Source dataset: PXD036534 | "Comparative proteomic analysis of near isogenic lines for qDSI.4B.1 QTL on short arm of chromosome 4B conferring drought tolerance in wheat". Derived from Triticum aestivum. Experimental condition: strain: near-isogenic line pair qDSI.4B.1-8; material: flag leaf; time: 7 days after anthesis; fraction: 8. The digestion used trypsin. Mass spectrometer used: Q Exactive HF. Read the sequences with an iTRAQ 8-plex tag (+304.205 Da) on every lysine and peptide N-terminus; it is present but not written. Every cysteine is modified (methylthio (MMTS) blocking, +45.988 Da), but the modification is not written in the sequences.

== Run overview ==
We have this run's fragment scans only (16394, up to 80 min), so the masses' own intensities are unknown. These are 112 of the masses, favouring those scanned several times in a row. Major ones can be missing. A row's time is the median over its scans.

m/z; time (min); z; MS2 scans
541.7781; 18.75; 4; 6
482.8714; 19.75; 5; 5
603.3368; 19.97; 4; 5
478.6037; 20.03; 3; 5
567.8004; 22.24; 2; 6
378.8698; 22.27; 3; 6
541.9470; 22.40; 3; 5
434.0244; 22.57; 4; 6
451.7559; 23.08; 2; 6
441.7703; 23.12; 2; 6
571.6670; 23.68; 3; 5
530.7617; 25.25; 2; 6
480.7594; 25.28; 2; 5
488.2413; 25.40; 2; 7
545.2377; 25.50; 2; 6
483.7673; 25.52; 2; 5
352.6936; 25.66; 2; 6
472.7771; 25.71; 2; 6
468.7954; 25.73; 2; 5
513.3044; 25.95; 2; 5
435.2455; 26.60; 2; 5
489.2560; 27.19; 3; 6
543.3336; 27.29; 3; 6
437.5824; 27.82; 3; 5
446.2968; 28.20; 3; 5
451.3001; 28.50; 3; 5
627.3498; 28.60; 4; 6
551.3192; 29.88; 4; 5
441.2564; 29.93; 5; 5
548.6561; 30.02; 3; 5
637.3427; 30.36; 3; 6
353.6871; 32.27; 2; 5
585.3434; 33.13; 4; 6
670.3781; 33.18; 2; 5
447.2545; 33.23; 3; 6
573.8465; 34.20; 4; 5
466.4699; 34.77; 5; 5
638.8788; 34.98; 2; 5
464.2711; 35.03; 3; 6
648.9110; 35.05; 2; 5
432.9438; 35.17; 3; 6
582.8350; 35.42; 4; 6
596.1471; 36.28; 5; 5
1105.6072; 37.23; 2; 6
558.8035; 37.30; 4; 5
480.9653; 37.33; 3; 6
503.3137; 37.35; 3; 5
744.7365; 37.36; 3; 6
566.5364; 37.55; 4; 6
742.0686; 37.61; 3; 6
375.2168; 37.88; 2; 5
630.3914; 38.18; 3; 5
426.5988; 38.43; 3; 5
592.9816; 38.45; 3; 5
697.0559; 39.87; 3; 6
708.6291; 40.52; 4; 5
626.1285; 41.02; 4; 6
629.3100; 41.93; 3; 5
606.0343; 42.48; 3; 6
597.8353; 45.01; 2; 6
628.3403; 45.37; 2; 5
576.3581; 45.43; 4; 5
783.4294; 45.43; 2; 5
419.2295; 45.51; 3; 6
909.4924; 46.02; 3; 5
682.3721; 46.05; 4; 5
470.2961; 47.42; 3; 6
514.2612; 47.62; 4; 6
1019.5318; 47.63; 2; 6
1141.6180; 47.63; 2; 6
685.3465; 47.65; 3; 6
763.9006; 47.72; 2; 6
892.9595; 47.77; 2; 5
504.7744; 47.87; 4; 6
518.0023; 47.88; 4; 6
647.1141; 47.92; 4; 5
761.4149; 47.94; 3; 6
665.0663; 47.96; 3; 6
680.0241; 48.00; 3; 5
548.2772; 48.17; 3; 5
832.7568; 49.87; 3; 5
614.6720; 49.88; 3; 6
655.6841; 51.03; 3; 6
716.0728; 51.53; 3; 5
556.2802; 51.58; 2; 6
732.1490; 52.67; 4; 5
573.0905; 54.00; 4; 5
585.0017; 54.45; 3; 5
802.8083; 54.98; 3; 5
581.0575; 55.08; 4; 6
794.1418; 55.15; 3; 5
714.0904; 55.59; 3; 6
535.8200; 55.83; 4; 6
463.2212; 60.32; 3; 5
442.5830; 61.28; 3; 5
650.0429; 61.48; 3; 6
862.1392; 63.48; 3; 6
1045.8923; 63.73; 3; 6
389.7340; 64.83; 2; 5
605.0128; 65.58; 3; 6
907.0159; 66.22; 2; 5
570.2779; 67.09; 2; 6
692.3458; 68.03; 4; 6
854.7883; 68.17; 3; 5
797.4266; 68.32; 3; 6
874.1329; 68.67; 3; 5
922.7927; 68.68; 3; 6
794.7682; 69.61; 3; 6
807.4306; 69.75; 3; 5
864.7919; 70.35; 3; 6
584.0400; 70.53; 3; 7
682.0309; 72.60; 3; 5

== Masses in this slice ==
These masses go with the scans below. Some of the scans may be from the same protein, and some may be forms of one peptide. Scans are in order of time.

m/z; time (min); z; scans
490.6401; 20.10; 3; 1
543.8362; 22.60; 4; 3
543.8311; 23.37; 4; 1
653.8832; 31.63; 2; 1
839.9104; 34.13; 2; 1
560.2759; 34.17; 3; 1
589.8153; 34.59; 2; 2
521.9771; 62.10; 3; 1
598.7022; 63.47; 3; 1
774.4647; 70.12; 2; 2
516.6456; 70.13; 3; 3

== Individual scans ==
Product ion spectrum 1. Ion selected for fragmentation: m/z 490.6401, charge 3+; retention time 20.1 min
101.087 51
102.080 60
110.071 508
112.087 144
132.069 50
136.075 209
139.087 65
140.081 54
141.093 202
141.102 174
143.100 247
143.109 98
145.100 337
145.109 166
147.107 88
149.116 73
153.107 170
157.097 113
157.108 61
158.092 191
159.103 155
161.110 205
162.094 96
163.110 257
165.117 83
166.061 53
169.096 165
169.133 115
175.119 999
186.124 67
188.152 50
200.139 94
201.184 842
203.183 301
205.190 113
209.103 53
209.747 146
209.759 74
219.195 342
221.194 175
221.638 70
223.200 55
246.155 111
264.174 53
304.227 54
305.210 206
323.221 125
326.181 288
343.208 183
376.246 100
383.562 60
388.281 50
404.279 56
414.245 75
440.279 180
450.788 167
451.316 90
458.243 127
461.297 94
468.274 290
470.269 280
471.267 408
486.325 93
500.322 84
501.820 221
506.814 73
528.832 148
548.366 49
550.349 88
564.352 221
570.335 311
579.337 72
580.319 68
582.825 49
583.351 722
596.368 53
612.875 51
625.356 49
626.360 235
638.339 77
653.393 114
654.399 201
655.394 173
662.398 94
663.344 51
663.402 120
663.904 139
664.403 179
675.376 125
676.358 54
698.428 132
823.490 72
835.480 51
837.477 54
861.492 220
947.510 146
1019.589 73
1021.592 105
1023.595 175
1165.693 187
Rank 1: YKVGAPAR [0.99]
Identified fragments: 175.12: y_1, 246.16: y_2, 343.21: y_3, 414.25: y_4, 471.27: y_5, 570.34: y_6, 501.82: y_7²⁺, 468.27: b_1, 450.79: b_2²⁺, 500.32: b_3²⁺, 528.83: b_4²⁺, 564.35: b_5²⁺, 612.88: b_6²⁺, 157.11: y_1-H2O, 158.09: y_1-NH3, 326.18: y_3-NH3, 440.28: a_1, 112.09: immonium R-NH3, 136.08: immonium Y, 305.21: tag ion

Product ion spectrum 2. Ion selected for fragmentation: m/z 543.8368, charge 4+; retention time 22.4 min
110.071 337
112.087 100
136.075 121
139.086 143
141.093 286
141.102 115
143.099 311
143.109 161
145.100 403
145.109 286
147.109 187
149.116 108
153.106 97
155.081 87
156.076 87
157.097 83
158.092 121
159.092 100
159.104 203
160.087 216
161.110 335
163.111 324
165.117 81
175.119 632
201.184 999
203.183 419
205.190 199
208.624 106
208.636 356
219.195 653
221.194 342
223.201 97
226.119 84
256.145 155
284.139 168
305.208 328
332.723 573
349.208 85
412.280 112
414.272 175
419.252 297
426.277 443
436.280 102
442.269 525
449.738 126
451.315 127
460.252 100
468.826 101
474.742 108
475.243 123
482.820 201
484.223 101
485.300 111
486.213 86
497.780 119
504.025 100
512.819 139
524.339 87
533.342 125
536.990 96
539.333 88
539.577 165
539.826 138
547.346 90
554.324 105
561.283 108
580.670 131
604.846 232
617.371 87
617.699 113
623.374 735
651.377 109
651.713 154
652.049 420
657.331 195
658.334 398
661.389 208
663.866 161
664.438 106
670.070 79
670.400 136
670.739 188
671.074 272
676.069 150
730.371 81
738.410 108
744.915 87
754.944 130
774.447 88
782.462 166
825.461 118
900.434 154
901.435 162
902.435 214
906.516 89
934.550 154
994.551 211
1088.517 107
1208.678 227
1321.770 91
Rank 1: NKITITNDKGR [0.99]
Identified fragments: 175.12: y_1, 664.44: y_3, 332.72: y_3²⁺, 994.55: y_6, 497.78: y_6²⁺, 554.32: y_7²⁺, 1208.68: y_8, 604.85: y_8²⁺, 1321.77: y_9, 661.39: y_9²⁺, 419.25: b_1, 426.28: b_2²⁺, 482.82: b_3²⁺, 533.34: b_4²⁺, 754.94: b_8²⁺, 158.09: y_1-NH3, 524.34: b_4-H2O²⁺, 539.33: parent-H2O⁴⁺, 539.58: parent-NH3⁴⁺, 112.09: immonium R-NH3, 539.83: parent-NH3⁴⁺+i

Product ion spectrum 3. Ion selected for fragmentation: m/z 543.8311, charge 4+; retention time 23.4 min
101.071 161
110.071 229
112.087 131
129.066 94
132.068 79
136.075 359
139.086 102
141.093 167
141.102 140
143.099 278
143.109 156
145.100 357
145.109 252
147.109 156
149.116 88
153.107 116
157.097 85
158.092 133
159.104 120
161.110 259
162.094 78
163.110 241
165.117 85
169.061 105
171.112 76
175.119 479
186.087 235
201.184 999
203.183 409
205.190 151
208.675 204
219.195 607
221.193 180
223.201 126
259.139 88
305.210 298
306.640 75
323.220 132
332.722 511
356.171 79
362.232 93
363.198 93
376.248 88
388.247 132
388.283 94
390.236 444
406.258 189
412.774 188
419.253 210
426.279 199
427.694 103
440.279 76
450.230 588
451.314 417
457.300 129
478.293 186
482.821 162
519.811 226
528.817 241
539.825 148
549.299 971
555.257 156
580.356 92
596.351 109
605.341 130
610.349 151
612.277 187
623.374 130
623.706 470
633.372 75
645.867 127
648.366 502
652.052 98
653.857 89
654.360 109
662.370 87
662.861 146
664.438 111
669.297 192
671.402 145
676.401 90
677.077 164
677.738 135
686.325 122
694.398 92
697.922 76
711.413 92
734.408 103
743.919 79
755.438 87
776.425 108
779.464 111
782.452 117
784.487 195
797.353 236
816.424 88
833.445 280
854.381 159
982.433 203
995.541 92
The same precursor as scan 2. The peaks in common include that scan's b_1, b_2²⁺, b_3²⁺, y_1, y_3 and y_3²⁺.
Rank 1: NKITITNDKGR [0.90]
Identified fragments: 175.12: y_1, 664.44: y_3, 332.72: y_3²⁺, 779.46: y_4, 390.24: y_4²⁺, 419.25: b_1, 426.28: b_2²⁺, 482.82: b_3²⁺, 158.09: y_1-NH3, 112.09: immonium R-NH3, 305.21: tag ion

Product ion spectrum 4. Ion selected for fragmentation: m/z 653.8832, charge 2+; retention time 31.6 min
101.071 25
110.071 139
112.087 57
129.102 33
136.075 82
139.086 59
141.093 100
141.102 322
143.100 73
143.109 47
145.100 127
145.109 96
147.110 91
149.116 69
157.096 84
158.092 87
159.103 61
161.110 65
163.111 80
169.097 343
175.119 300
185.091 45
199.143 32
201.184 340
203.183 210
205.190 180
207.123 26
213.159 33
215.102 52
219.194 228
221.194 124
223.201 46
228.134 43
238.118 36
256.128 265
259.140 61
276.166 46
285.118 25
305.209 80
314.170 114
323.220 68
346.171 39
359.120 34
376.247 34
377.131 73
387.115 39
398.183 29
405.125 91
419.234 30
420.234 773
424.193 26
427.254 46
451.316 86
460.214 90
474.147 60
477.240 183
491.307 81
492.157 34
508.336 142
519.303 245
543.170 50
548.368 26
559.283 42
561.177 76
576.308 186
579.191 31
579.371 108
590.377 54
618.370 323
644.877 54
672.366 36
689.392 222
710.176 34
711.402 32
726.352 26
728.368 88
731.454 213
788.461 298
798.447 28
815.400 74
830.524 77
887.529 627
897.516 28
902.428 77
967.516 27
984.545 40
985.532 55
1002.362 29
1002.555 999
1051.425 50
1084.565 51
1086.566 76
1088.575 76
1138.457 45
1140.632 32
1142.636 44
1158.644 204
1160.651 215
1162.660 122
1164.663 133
Rank 1: DVVLVGGSTR [0.70]; alternatively DVVIVGGSTR [0.30]
The I/L forms fit the peaks equally well.
Identified fragments (first sequence): 175.12: y_1, 276.17: y_2, 477.24: y_5, 576.31: y_6, 689.39: y_7, 788.46: y_8, 887.53: y_9, 420.23: b_1, 519.30: b_2, 618.37: b_3, 731.45: b_4, 830.52: b_5, 158.09: y_1-NH3, 259.14: y_2-NH3, 346.17: y_3-NH3, 460.21: y_5-NH3, 559.28: y_6-NH3, 672.37: y_7-NH3, 491.31: a_2, 590.38: a_3, 644.88: parent-H2O²⁺, 112.09: immonium R-NH3

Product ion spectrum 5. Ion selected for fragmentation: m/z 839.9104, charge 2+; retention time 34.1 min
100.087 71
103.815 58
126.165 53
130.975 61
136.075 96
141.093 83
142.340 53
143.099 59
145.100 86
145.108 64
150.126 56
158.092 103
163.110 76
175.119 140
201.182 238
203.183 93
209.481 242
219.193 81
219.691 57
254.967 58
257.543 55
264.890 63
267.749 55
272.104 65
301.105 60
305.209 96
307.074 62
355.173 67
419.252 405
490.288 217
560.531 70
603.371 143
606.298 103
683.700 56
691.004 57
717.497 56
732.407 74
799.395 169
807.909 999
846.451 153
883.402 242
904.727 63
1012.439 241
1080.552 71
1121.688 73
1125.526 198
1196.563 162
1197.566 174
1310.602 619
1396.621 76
Rank 1: NALENYSYNMR [0.65]; alternatively NALENYAYNM(ox)R [0.20]
More than one sequence is compatible with the scan.
Identified fragments (first sequence): 175.12: y_1, 419.25: b_1, 490.29: b_2, 603.37: b_3, 732.41: b_4, 846.45: b_5, 158.09: y_1-NH3, 136.08: immonium Y, 305.21: tag ion

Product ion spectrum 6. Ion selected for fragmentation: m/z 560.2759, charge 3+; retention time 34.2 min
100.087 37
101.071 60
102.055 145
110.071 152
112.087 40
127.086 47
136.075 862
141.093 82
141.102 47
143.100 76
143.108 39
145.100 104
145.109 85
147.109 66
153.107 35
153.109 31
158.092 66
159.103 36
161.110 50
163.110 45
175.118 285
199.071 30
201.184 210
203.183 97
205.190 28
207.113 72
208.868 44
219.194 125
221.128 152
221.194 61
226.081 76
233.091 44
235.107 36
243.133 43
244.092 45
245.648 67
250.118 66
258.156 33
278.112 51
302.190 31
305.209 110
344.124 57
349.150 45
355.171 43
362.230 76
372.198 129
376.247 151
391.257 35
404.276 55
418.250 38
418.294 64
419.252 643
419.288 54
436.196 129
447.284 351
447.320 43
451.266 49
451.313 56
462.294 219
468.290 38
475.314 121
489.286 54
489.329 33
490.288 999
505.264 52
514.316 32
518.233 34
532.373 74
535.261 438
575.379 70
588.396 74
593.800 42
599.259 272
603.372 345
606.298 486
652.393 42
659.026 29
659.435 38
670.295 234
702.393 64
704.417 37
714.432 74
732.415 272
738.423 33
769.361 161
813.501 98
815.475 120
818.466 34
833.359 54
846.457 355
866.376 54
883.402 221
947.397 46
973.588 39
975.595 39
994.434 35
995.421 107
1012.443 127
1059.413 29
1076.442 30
Rank 1: NALENYAYNM(ox)R [0.99]
Identified fragments: 175.12: y_1, 436.20: y_3, 599.26: y_4, 670.30: y_5, 833.36: y_6, 947.40: y_7, 1076.44: y_8, 419.25: b_1, 490.29: b_2, 603.37: b_3, 732.42: b_4, 846.46: b_5, 158.09: y_1-NH3, 258.16: y_2-CH4SO, 372.20: y_3-CH4SO, 535.26: y_4-CH4SO, 606.30: y_5-CH4SO, 769.36: y_6-CH4SO, 883.40: y_7-CH4SO, 1012.44: y_8-CH4SO, 1059.41: y_8-NH3, 391.26: a_1, 462.29: a_2, 575.38: a_3, 704.42: a_4, 818.47: a_5, 207.11: internal-YA-CO, 226.08: internal-EN-H2O, 235.11: internal-YA, 243.13: internal-LE, 244.09: internal-EN, 250.12: internal-NY-CO, 278.11: internal-NY, 349.15: internal-NYA, 102.06: immonium E, 112.09: immonium R-NH3, 136.08: immonium Y, 305.21: tag ion

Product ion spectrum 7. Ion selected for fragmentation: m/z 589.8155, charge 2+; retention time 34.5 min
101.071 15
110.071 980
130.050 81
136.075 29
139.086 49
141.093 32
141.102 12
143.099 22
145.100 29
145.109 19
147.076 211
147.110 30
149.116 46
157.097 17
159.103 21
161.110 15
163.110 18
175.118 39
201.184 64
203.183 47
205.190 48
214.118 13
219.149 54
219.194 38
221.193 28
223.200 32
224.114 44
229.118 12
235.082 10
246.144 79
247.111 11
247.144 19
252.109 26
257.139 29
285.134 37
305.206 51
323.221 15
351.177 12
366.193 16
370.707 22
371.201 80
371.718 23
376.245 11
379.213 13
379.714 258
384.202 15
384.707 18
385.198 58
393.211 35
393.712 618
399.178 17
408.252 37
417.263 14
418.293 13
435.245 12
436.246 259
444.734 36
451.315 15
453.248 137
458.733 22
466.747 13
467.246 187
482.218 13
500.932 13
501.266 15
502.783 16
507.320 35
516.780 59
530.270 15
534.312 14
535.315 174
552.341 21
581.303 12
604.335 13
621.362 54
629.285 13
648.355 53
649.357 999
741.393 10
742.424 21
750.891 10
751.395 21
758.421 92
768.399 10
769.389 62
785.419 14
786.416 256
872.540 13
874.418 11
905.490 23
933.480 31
Rank 1: MVNHFVQ [0.98]
Identified fragments: 147.08: y_1, 246.14: y_2, 393.21: y_3, 530.27: y_4, 436.25: b_1, 535.32: b_2, 649.36: b_3, 786.42: b_4, 393.71: b_4²⁺, 933.48: b_5, 467.25: b_5²⁺, 516.78: b_6²⁺, 130.05: y_1-NH3, 229.12: y_2-NH3, 768.40: b_4-H2O, 769.39: b_4-NH3, 384.71: b_4-H2O²⁺, 385.20: b_4-NH3²⁺, 458.73: b_5-NH3²⁺, 408.25: a_1, 507.32: a_2, 621.36: a_3, 758.42: a_4, 905.49: a_5, 581.30: parent-NH3²⁺, 214.12: internal-VN, 219.15: internal-FV-CO, 224.11: internal-NH-CO, 247.14: internal-FV, 252.11: internal-NH, 257.14: internal-HF-CO, 285.13: internal-HF, 351.18: internal-VNH, 384.20: internal-HFV, 101.07: immonium Q, 110.07: immonium H

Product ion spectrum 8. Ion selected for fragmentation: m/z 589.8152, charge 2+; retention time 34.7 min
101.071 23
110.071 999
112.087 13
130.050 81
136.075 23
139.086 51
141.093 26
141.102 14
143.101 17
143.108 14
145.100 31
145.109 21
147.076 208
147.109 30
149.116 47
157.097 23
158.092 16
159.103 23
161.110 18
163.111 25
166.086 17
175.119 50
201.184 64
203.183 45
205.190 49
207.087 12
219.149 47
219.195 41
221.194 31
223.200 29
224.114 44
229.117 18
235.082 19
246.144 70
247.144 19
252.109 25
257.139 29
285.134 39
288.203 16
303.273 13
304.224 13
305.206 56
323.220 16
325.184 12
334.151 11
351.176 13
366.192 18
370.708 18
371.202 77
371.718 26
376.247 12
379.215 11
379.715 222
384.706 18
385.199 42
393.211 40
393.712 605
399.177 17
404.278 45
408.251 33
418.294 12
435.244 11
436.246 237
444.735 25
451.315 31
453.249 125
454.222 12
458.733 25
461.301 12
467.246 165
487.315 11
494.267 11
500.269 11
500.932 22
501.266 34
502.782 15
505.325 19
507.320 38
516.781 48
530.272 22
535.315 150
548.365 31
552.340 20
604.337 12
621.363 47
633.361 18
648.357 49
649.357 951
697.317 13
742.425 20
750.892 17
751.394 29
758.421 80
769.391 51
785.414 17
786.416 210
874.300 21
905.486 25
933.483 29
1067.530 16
The same precursor as scan 7 and at about the same time. The peaks in common include scan 7's b_4²⁺, b_5, b_5²⁺, b_6²⁺, y_1, y_2, y_3 and y_4.
Rank 1: MVNHFVQ [0.98]
Identified fragments: 147.08: y_1, 246.14: y_2, 393.21: y_3, 530.27: y_4, 436.25: b_1, 535.32: b_2, 649.36: b_3, 786.42: b_4, 393.71: b_4²⁺, 933.48: b_5, 467.25: b_5²⁺, 516.78: b_6²⁺, 130.05: y_1-NH3, 229.12: y_2-NH3, 769.39: b_4-NH3, 384.71: b_4-H2O²⁺, 385.20: b_4-NH3²⁺, 458.73: b_5-NH3²⁺, 408.25: a_1, 507.32: a_2, 621.36: a_3, 758.42: a_4, 905.49: a_5, 219.15: internal-FV-CO, 224.11: internal-NH-CO, 247.14: internal-FV, 252.11: internal-NH, 257.14: internal-HF-CO, 285.13: internal-HF, 351.18: internal-VNH, 399.18: internal-NHF, 101.07: immonium Q, 110.07: immonium H

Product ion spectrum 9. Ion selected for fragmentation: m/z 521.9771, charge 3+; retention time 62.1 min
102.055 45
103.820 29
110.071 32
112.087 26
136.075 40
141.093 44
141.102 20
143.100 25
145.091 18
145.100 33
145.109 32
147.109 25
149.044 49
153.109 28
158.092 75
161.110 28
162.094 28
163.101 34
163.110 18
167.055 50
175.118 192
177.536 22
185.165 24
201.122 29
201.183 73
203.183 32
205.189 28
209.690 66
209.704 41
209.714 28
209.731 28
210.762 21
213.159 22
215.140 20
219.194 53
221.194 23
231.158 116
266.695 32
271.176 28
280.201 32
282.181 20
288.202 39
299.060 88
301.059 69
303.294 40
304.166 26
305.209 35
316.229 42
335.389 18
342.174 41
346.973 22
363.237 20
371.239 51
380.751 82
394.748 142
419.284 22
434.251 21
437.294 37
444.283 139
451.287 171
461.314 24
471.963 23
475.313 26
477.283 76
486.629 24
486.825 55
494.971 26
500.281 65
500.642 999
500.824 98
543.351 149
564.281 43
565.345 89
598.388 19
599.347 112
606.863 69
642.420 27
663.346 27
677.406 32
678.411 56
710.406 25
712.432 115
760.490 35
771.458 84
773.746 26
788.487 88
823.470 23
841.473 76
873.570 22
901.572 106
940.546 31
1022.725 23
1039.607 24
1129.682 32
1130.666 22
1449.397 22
Rank 1: RVVELVEM(ox)LR [0.99]
Identified fragments: 175.12: y_1, 288.20: y_2, 564.28: y_4, 663.35: y_5, 461.31: b_1, 231.16: b_1²⁺, 788.49: b_4, 394.75: b_4²⁺, 901.57: b_5, 451.29: b_5²⁺, 500.82: b_6²⁺, 1129.68: b_7, 565.35: b_7²⁺, 158.09: y_1-NH3, 271.18: y_2-NH3, 371.24: y_3-CH4SO, 500.28: y_4-CH4SO, 599.35: y_5-CH4SO, 712.43: y_6-CH4SO, 841.47: y_7-CH4SO, 940.55: y_8-CH4SO, 1039.61: y_9-CH4SO, 543.35: b_2-NH3, 642.42: b_3-NH3, 771.46: b_4-NH3, 760.49: a_4, 500.64: parent-CH4SO³⁺, 102.06: immonium E, 112.09: immonium R-NH3, 305.21: tag ion

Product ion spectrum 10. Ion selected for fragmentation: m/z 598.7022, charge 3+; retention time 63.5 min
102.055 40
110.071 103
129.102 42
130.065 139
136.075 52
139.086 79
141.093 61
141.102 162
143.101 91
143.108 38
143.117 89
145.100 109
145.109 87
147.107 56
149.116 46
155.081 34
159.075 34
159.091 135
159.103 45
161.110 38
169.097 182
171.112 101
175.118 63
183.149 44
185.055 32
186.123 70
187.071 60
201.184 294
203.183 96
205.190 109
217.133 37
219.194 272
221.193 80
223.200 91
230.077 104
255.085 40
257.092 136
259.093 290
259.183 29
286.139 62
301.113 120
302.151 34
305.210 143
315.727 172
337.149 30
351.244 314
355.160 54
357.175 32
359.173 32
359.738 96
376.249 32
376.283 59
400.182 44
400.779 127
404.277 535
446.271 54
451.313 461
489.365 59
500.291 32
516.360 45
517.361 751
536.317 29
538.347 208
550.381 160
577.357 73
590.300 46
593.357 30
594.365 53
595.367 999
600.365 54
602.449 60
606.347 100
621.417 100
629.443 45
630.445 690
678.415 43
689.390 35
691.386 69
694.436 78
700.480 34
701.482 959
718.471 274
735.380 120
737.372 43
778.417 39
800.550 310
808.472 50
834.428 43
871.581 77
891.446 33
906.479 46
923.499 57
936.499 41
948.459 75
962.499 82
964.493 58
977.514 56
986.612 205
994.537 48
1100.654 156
Rank 1: VLIAVADNVGSK [0.99]
Identified fragments: 451.31: y_1, 538.35: y_2, 595.37: y_3, 694.44: y_4, 808.47: y_5, 923.50: y_6, 994.54: y_7, 404.28: b_1, 517.36: b_2, 630.45: b_3, 701.48: b_4, 800.55: b_5, 871.58: b_6, 986.61: b_7, 1100.65: b_8, 577.36: y_3-H2O, 906.48: y_6-NH3, 977.51: y_7-NH3, 376.28: a_1, 489.37: a_2, 602.45: a_3, 143.12: internal-AV-CO, 159.08: internal-AD-CO, 171.11: internal-AV, 187.07: internal-AD, 230.08: internal-DN, 286.14: internal-VAD, 301.11: internal-ADN, 357.18: internal-AVAD, 400.18: internal-VADN, 305.21: tag ion

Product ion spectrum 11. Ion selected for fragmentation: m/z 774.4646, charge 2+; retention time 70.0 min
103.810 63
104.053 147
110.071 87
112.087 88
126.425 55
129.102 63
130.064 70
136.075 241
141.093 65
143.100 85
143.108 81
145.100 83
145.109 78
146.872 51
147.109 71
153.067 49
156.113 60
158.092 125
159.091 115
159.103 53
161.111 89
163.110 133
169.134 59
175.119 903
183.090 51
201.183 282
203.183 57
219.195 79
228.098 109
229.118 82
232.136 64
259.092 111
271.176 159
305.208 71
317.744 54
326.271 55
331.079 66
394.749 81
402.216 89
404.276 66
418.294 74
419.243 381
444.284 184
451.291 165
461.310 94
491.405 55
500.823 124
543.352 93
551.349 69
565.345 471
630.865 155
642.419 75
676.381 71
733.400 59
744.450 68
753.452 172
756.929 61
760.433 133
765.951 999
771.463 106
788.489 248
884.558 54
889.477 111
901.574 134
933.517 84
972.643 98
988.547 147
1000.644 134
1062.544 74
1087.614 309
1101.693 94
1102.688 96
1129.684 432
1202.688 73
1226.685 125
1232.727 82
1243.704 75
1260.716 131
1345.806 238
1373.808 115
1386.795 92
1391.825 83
Against scan 9, the neutral mass is about 15.99 Da lighter. Recurring here: scan 9's b_1, b_4, b_5, b_5²⁺, b_6²⁺, b_7, b_7²⁺ and y_1.
Rank 1: RVVELVEMLR [0.99]
Identified fragments: 175.12: y_1, 419.24: y_3, 760.43: y_6, 889.48: y_7, 988.55: y_8, 1087.61: y_9, 461.31: b_1, 788.49: b_4, 901.57: b_5, 451.29: b_5²⁺, 1000.64: b_6, 500.82: b_6²⁺, 1129.68: b_7, 565.35: b_7²⁺, 1260.72: b_8, 630.87: b_8²⁺, 1373.81: b_9, 158.09: y_1-NH3, 271.18: y_2-NH3, 402.22: y_3-NH3, 543.35: b_2-NH3, 642.42: b_3-NH3, 771.46: b_4-NH3, 1243.70: b_8-NH3, 972.64: a_6, 1101.69: a_7, 1232.73: a_8, 1345.81: a_9, 765.95: parent-NH3²⁺, 229.12: internal-VE, 104.05: immonium M, 112.09: immonium R-NH3, 1102.69: a_7+i

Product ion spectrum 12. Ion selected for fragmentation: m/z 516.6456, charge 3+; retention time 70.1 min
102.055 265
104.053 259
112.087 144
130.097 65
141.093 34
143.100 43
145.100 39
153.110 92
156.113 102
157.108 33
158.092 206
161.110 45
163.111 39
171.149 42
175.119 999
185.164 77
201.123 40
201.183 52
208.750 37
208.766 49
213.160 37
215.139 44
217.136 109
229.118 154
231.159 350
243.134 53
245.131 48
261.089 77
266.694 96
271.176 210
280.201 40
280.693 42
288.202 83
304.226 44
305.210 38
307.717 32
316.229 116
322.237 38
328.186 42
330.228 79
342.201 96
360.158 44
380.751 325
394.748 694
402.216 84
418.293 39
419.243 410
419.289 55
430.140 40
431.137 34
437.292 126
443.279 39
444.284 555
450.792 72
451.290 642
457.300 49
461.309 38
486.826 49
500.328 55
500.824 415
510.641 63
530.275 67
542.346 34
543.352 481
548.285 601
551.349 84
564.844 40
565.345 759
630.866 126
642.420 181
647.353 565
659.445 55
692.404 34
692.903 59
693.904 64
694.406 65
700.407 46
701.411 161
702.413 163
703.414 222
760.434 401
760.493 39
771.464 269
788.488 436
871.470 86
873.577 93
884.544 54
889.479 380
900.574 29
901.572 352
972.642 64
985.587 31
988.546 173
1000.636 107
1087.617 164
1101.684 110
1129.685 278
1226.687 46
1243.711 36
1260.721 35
The same neutral mass as scan 11, in a different charge state and at about the same time. The peaks in common include scan 11's b_8, b_8²⁺, y_1, y_3, y_6, y_7, y_8 and y_9.
Rank 1: RVVELVEMLR [0.99]
Identified fragments: 175.12: y_1, 288.20: y_2, 419.24: y_3, 548.29: y_4, 647.35: y_5, 760.43: y_6, 889.48: y_7, 988.55: y_8, 1087.62: y_9, 461.31: b_1, 231.16: b_1²⁺, 280.69: b_2²⁺, 659.45: b_3, 330.23: b_3²⁺, 788.49: b_4, 394.75: b_4²⁺, 901.57: b_5, 451.29: b_5²⁺, 1000.64: b_6, 500.82: b_6²⁺, 1129.69: b_7, 565.35: b_7²⁺, 1260.72: b_8, 630.87: b_8²⁺, 157.11: y_1-H2O, 158.09: y_1-NH3, 271.18: y_2-NH3, 402.22: y_3-NH3, 530.28: y_4-H2O, 871.47: y_7-H2O, 543.35: b_2-NH3, 642.42: b_3-NH3, 771.46: b_4-NH3, 884.54: b_5-NH3, 1243.71: b_8-NH3, 760.49: a_4, 873.58: a_5, 972.64: a_6, 1101.68: a_7, 510.64: parent-H2O³⁺, 185.16: internal-LV-CO, 201.12: internal-VE-CO, 213.16: internal-LV, 215.14: internal-EL-CO, 217.14: internal-ML-CO, 229.12: internal-VE, 243.13: internal-EL, 245.13: internal-ML, 261.09: internal-EM, 328.19: internal-VVE, 342.20: internal-VEL, 360.16: internal-VEM, 102.06: immonium E, 104.05: immonium M, 112.09: immonium R-NH3, 305.21: tag ion

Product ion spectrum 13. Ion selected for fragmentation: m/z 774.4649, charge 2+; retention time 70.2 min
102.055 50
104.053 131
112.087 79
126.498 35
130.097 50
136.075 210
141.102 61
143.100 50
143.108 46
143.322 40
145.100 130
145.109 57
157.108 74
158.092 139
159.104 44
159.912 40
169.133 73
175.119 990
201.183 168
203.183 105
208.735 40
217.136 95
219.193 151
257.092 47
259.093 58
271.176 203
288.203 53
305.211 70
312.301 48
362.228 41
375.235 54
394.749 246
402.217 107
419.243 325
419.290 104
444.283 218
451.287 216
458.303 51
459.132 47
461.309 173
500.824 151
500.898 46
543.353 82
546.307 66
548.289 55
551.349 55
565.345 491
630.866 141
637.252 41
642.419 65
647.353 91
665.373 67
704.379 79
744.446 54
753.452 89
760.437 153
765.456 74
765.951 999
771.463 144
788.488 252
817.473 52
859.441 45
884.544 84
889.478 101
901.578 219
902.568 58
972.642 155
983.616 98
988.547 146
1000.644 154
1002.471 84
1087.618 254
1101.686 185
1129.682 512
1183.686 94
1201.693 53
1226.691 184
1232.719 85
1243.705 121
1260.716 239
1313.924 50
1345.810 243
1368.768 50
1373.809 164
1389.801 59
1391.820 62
Same neutral mass as scan 12, at another charge and at about the same time. The peaks in common include scan 12's y_2, y_3, y_4, y_5, y_6, y_7, y_8 and y_9.
Rank 1: RVVELVEMLR [0.99]
Identified fragments: 175.12: y_1, 288.20: y_2, 419.24: y_3, 548.29: y_4, 647.35: y_5, 760.44: y_6, 889.48: y_7, 988.55: y_8, 1087.62: y_9, 461.31: b_1, 788.49: b_4, 901.58: b_5, 451.29: b_5²⁺, 1000.64: b_6, 500.82: b_6²⁺, 1129.68: b_7, 565.35: b_7²⁺, 1260.72: b_8, 630.87: b_8²⁺, 1373.81: b_9, 157.11: y_1-H2O, 158.09: y_1-NH3, 271.18: y_2-NH3, 402.22: y_3-NH3, 543.35: b_2-NH3, 642.42: b_3-NH3, 771.46: b_4-NH3, 884.54: b_5-NH3, 983.62: b_6-NH3, 1243.71: b_8-NH3, 972.64: a_6, 1101.69: a_7, 1345.81: a_9, 765.46: parent-H2O²⁺, 765.95: parent-NH3²⁺, 102.06: immonium E, 104.05: immonium M, 112.09: immonium R-NH3, 305.21: tag ion

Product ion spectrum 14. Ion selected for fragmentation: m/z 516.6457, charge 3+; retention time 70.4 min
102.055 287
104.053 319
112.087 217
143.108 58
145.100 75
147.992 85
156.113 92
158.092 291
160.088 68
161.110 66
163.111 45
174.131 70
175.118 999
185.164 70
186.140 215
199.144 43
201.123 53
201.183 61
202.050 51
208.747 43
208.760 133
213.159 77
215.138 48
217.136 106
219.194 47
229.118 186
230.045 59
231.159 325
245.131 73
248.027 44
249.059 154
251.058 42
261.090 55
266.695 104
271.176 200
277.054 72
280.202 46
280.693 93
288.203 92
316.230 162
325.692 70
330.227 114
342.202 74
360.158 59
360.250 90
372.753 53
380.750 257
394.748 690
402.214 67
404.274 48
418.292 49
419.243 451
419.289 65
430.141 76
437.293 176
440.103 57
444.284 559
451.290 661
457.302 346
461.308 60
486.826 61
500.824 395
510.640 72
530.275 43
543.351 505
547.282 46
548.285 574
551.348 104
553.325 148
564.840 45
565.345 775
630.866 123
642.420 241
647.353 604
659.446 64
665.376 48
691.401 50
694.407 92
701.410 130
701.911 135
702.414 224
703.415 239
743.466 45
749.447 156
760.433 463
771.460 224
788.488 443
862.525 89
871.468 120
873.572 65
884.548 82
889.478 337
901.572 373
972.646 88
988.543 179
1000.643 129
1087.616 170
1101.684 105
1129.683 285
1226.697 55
Same neutral mass as scan 13, at another charge and at about the same time. The peaks in common include scan 13's y_2, y_3, y_4, y_5, y_6, y_7, y_8 and y_9.
Rank 1: RVVELVEMLR [0.99]
Identified fragments: 175.12: y_1, 288.20: y_2, 419.24: y_3, 548.29: y_4, 647.35: y_5, 760.43: y_6, 889.48: y_7, 988.54: y_8, 1087.62: y_9, 461.31: b_1, 231.16: b_1²⁺, 280.69: b_2²⁺, 659.45: b_3, 330.23: b_3²⁺, 788.49: b_4, 394.75: b_4²⁺, 901.57: b_5, 451.29: b_5²⁺, 1000.64: b_6, 500.82: b_6²⁺, 1129.68: b_7, 565.35: b_7²⁺, 630.87: b_8²⁺, 158.09: y_1-NH3, 271.18: y_2-NH3, 402.21: y_3-NH3, 530.28: y_4-H2O, 871.47: y_7-H2O, 543.35: b_2-NH3, 642.42: b_3-NH3, 771.46: b_4-NH3, 884.55: b_5-NH3, 972.65: a_6, 1101.68: a_7, 510.64: parent-H2O³⁺, 185.16: internal-LV-CO, 199.14: internal-VV, 201.12: internal-VE-CO, 213.16: internal-LV, 217.14: internal-ML-CO, 229.12: internal-VE, 245.13: internal-ML, 261.09: internal-EM, 342.20: internal-VEL, 360.16: internal-VEM, 102.06: immonium E, 104.05: immonium M, 112.09: immonium R-NH3

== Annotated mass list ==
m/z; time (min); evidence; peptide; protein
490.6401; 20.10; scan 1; YKVGAPAR; 60S acidic ribosomal protein P0 (A0A9R1ND08)
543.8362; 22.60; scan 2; NKITITNDKGR; Uncharacterized protein (A0A3B6IN96)
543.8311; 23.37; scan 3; NKITITNDKGR; Uncharacterized protein (A0A3B6IN96)
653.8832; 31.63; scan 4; DVVLVGGSTR (I or L uncertain); Uncharacterized protein (A0A3B6IN96)
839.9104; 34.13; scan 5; NALENYSYNMR (uncertain); -
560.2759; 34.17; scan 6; NALENYAYNM(ox)R; Uncharacterized protein (A0A3B6IN96)
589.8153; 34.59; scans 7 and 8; MVNHFVQ; Uncharacterized protein (A0A3B6IN96)
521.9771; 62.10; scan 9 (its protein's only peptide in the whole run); RVVELVEM(ox)LR; NADH dehydrogenase [ubiquinone] flavoprotein 2, mitochondrial (A0A3B5Z1D8) (rests on one peptide)
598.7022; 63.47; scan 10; VLIAVADNVGSK; 60S acidic ribosomal protein P0 (A0A9R1ND08)
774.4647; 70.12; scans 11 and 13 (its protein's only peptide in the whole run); RVVELVEMLR; NADH dehydrogenase [ubiquinone] flavoprotein 2, mitochondrial (A0A3B5Z1D8) (rests on one peptide)
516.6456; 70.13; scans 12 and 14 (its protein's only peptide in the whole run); RVVELVEMLR; NADH dehydrogenase [ubiquinone] flavoprotein 2, mitochondrial (A0A3B5Z1D8) (rests on one peptide)

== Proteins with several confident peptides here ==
- Scans 1 and 10: 2 peptides of 60S acidic ribosomal protein P0 (CFC21_103148, A0A9R1ND08). These scans cover residues 28-39 and 108-115 of its 320 residues.
- Scans 2, 3, 4, 6, 7 and 8: 4 peptides of Uncharacterized protein (A0A3B6IN96). These scans cover residues 243-249, 339-348, 505-515 and 546-556 of its 669 residues.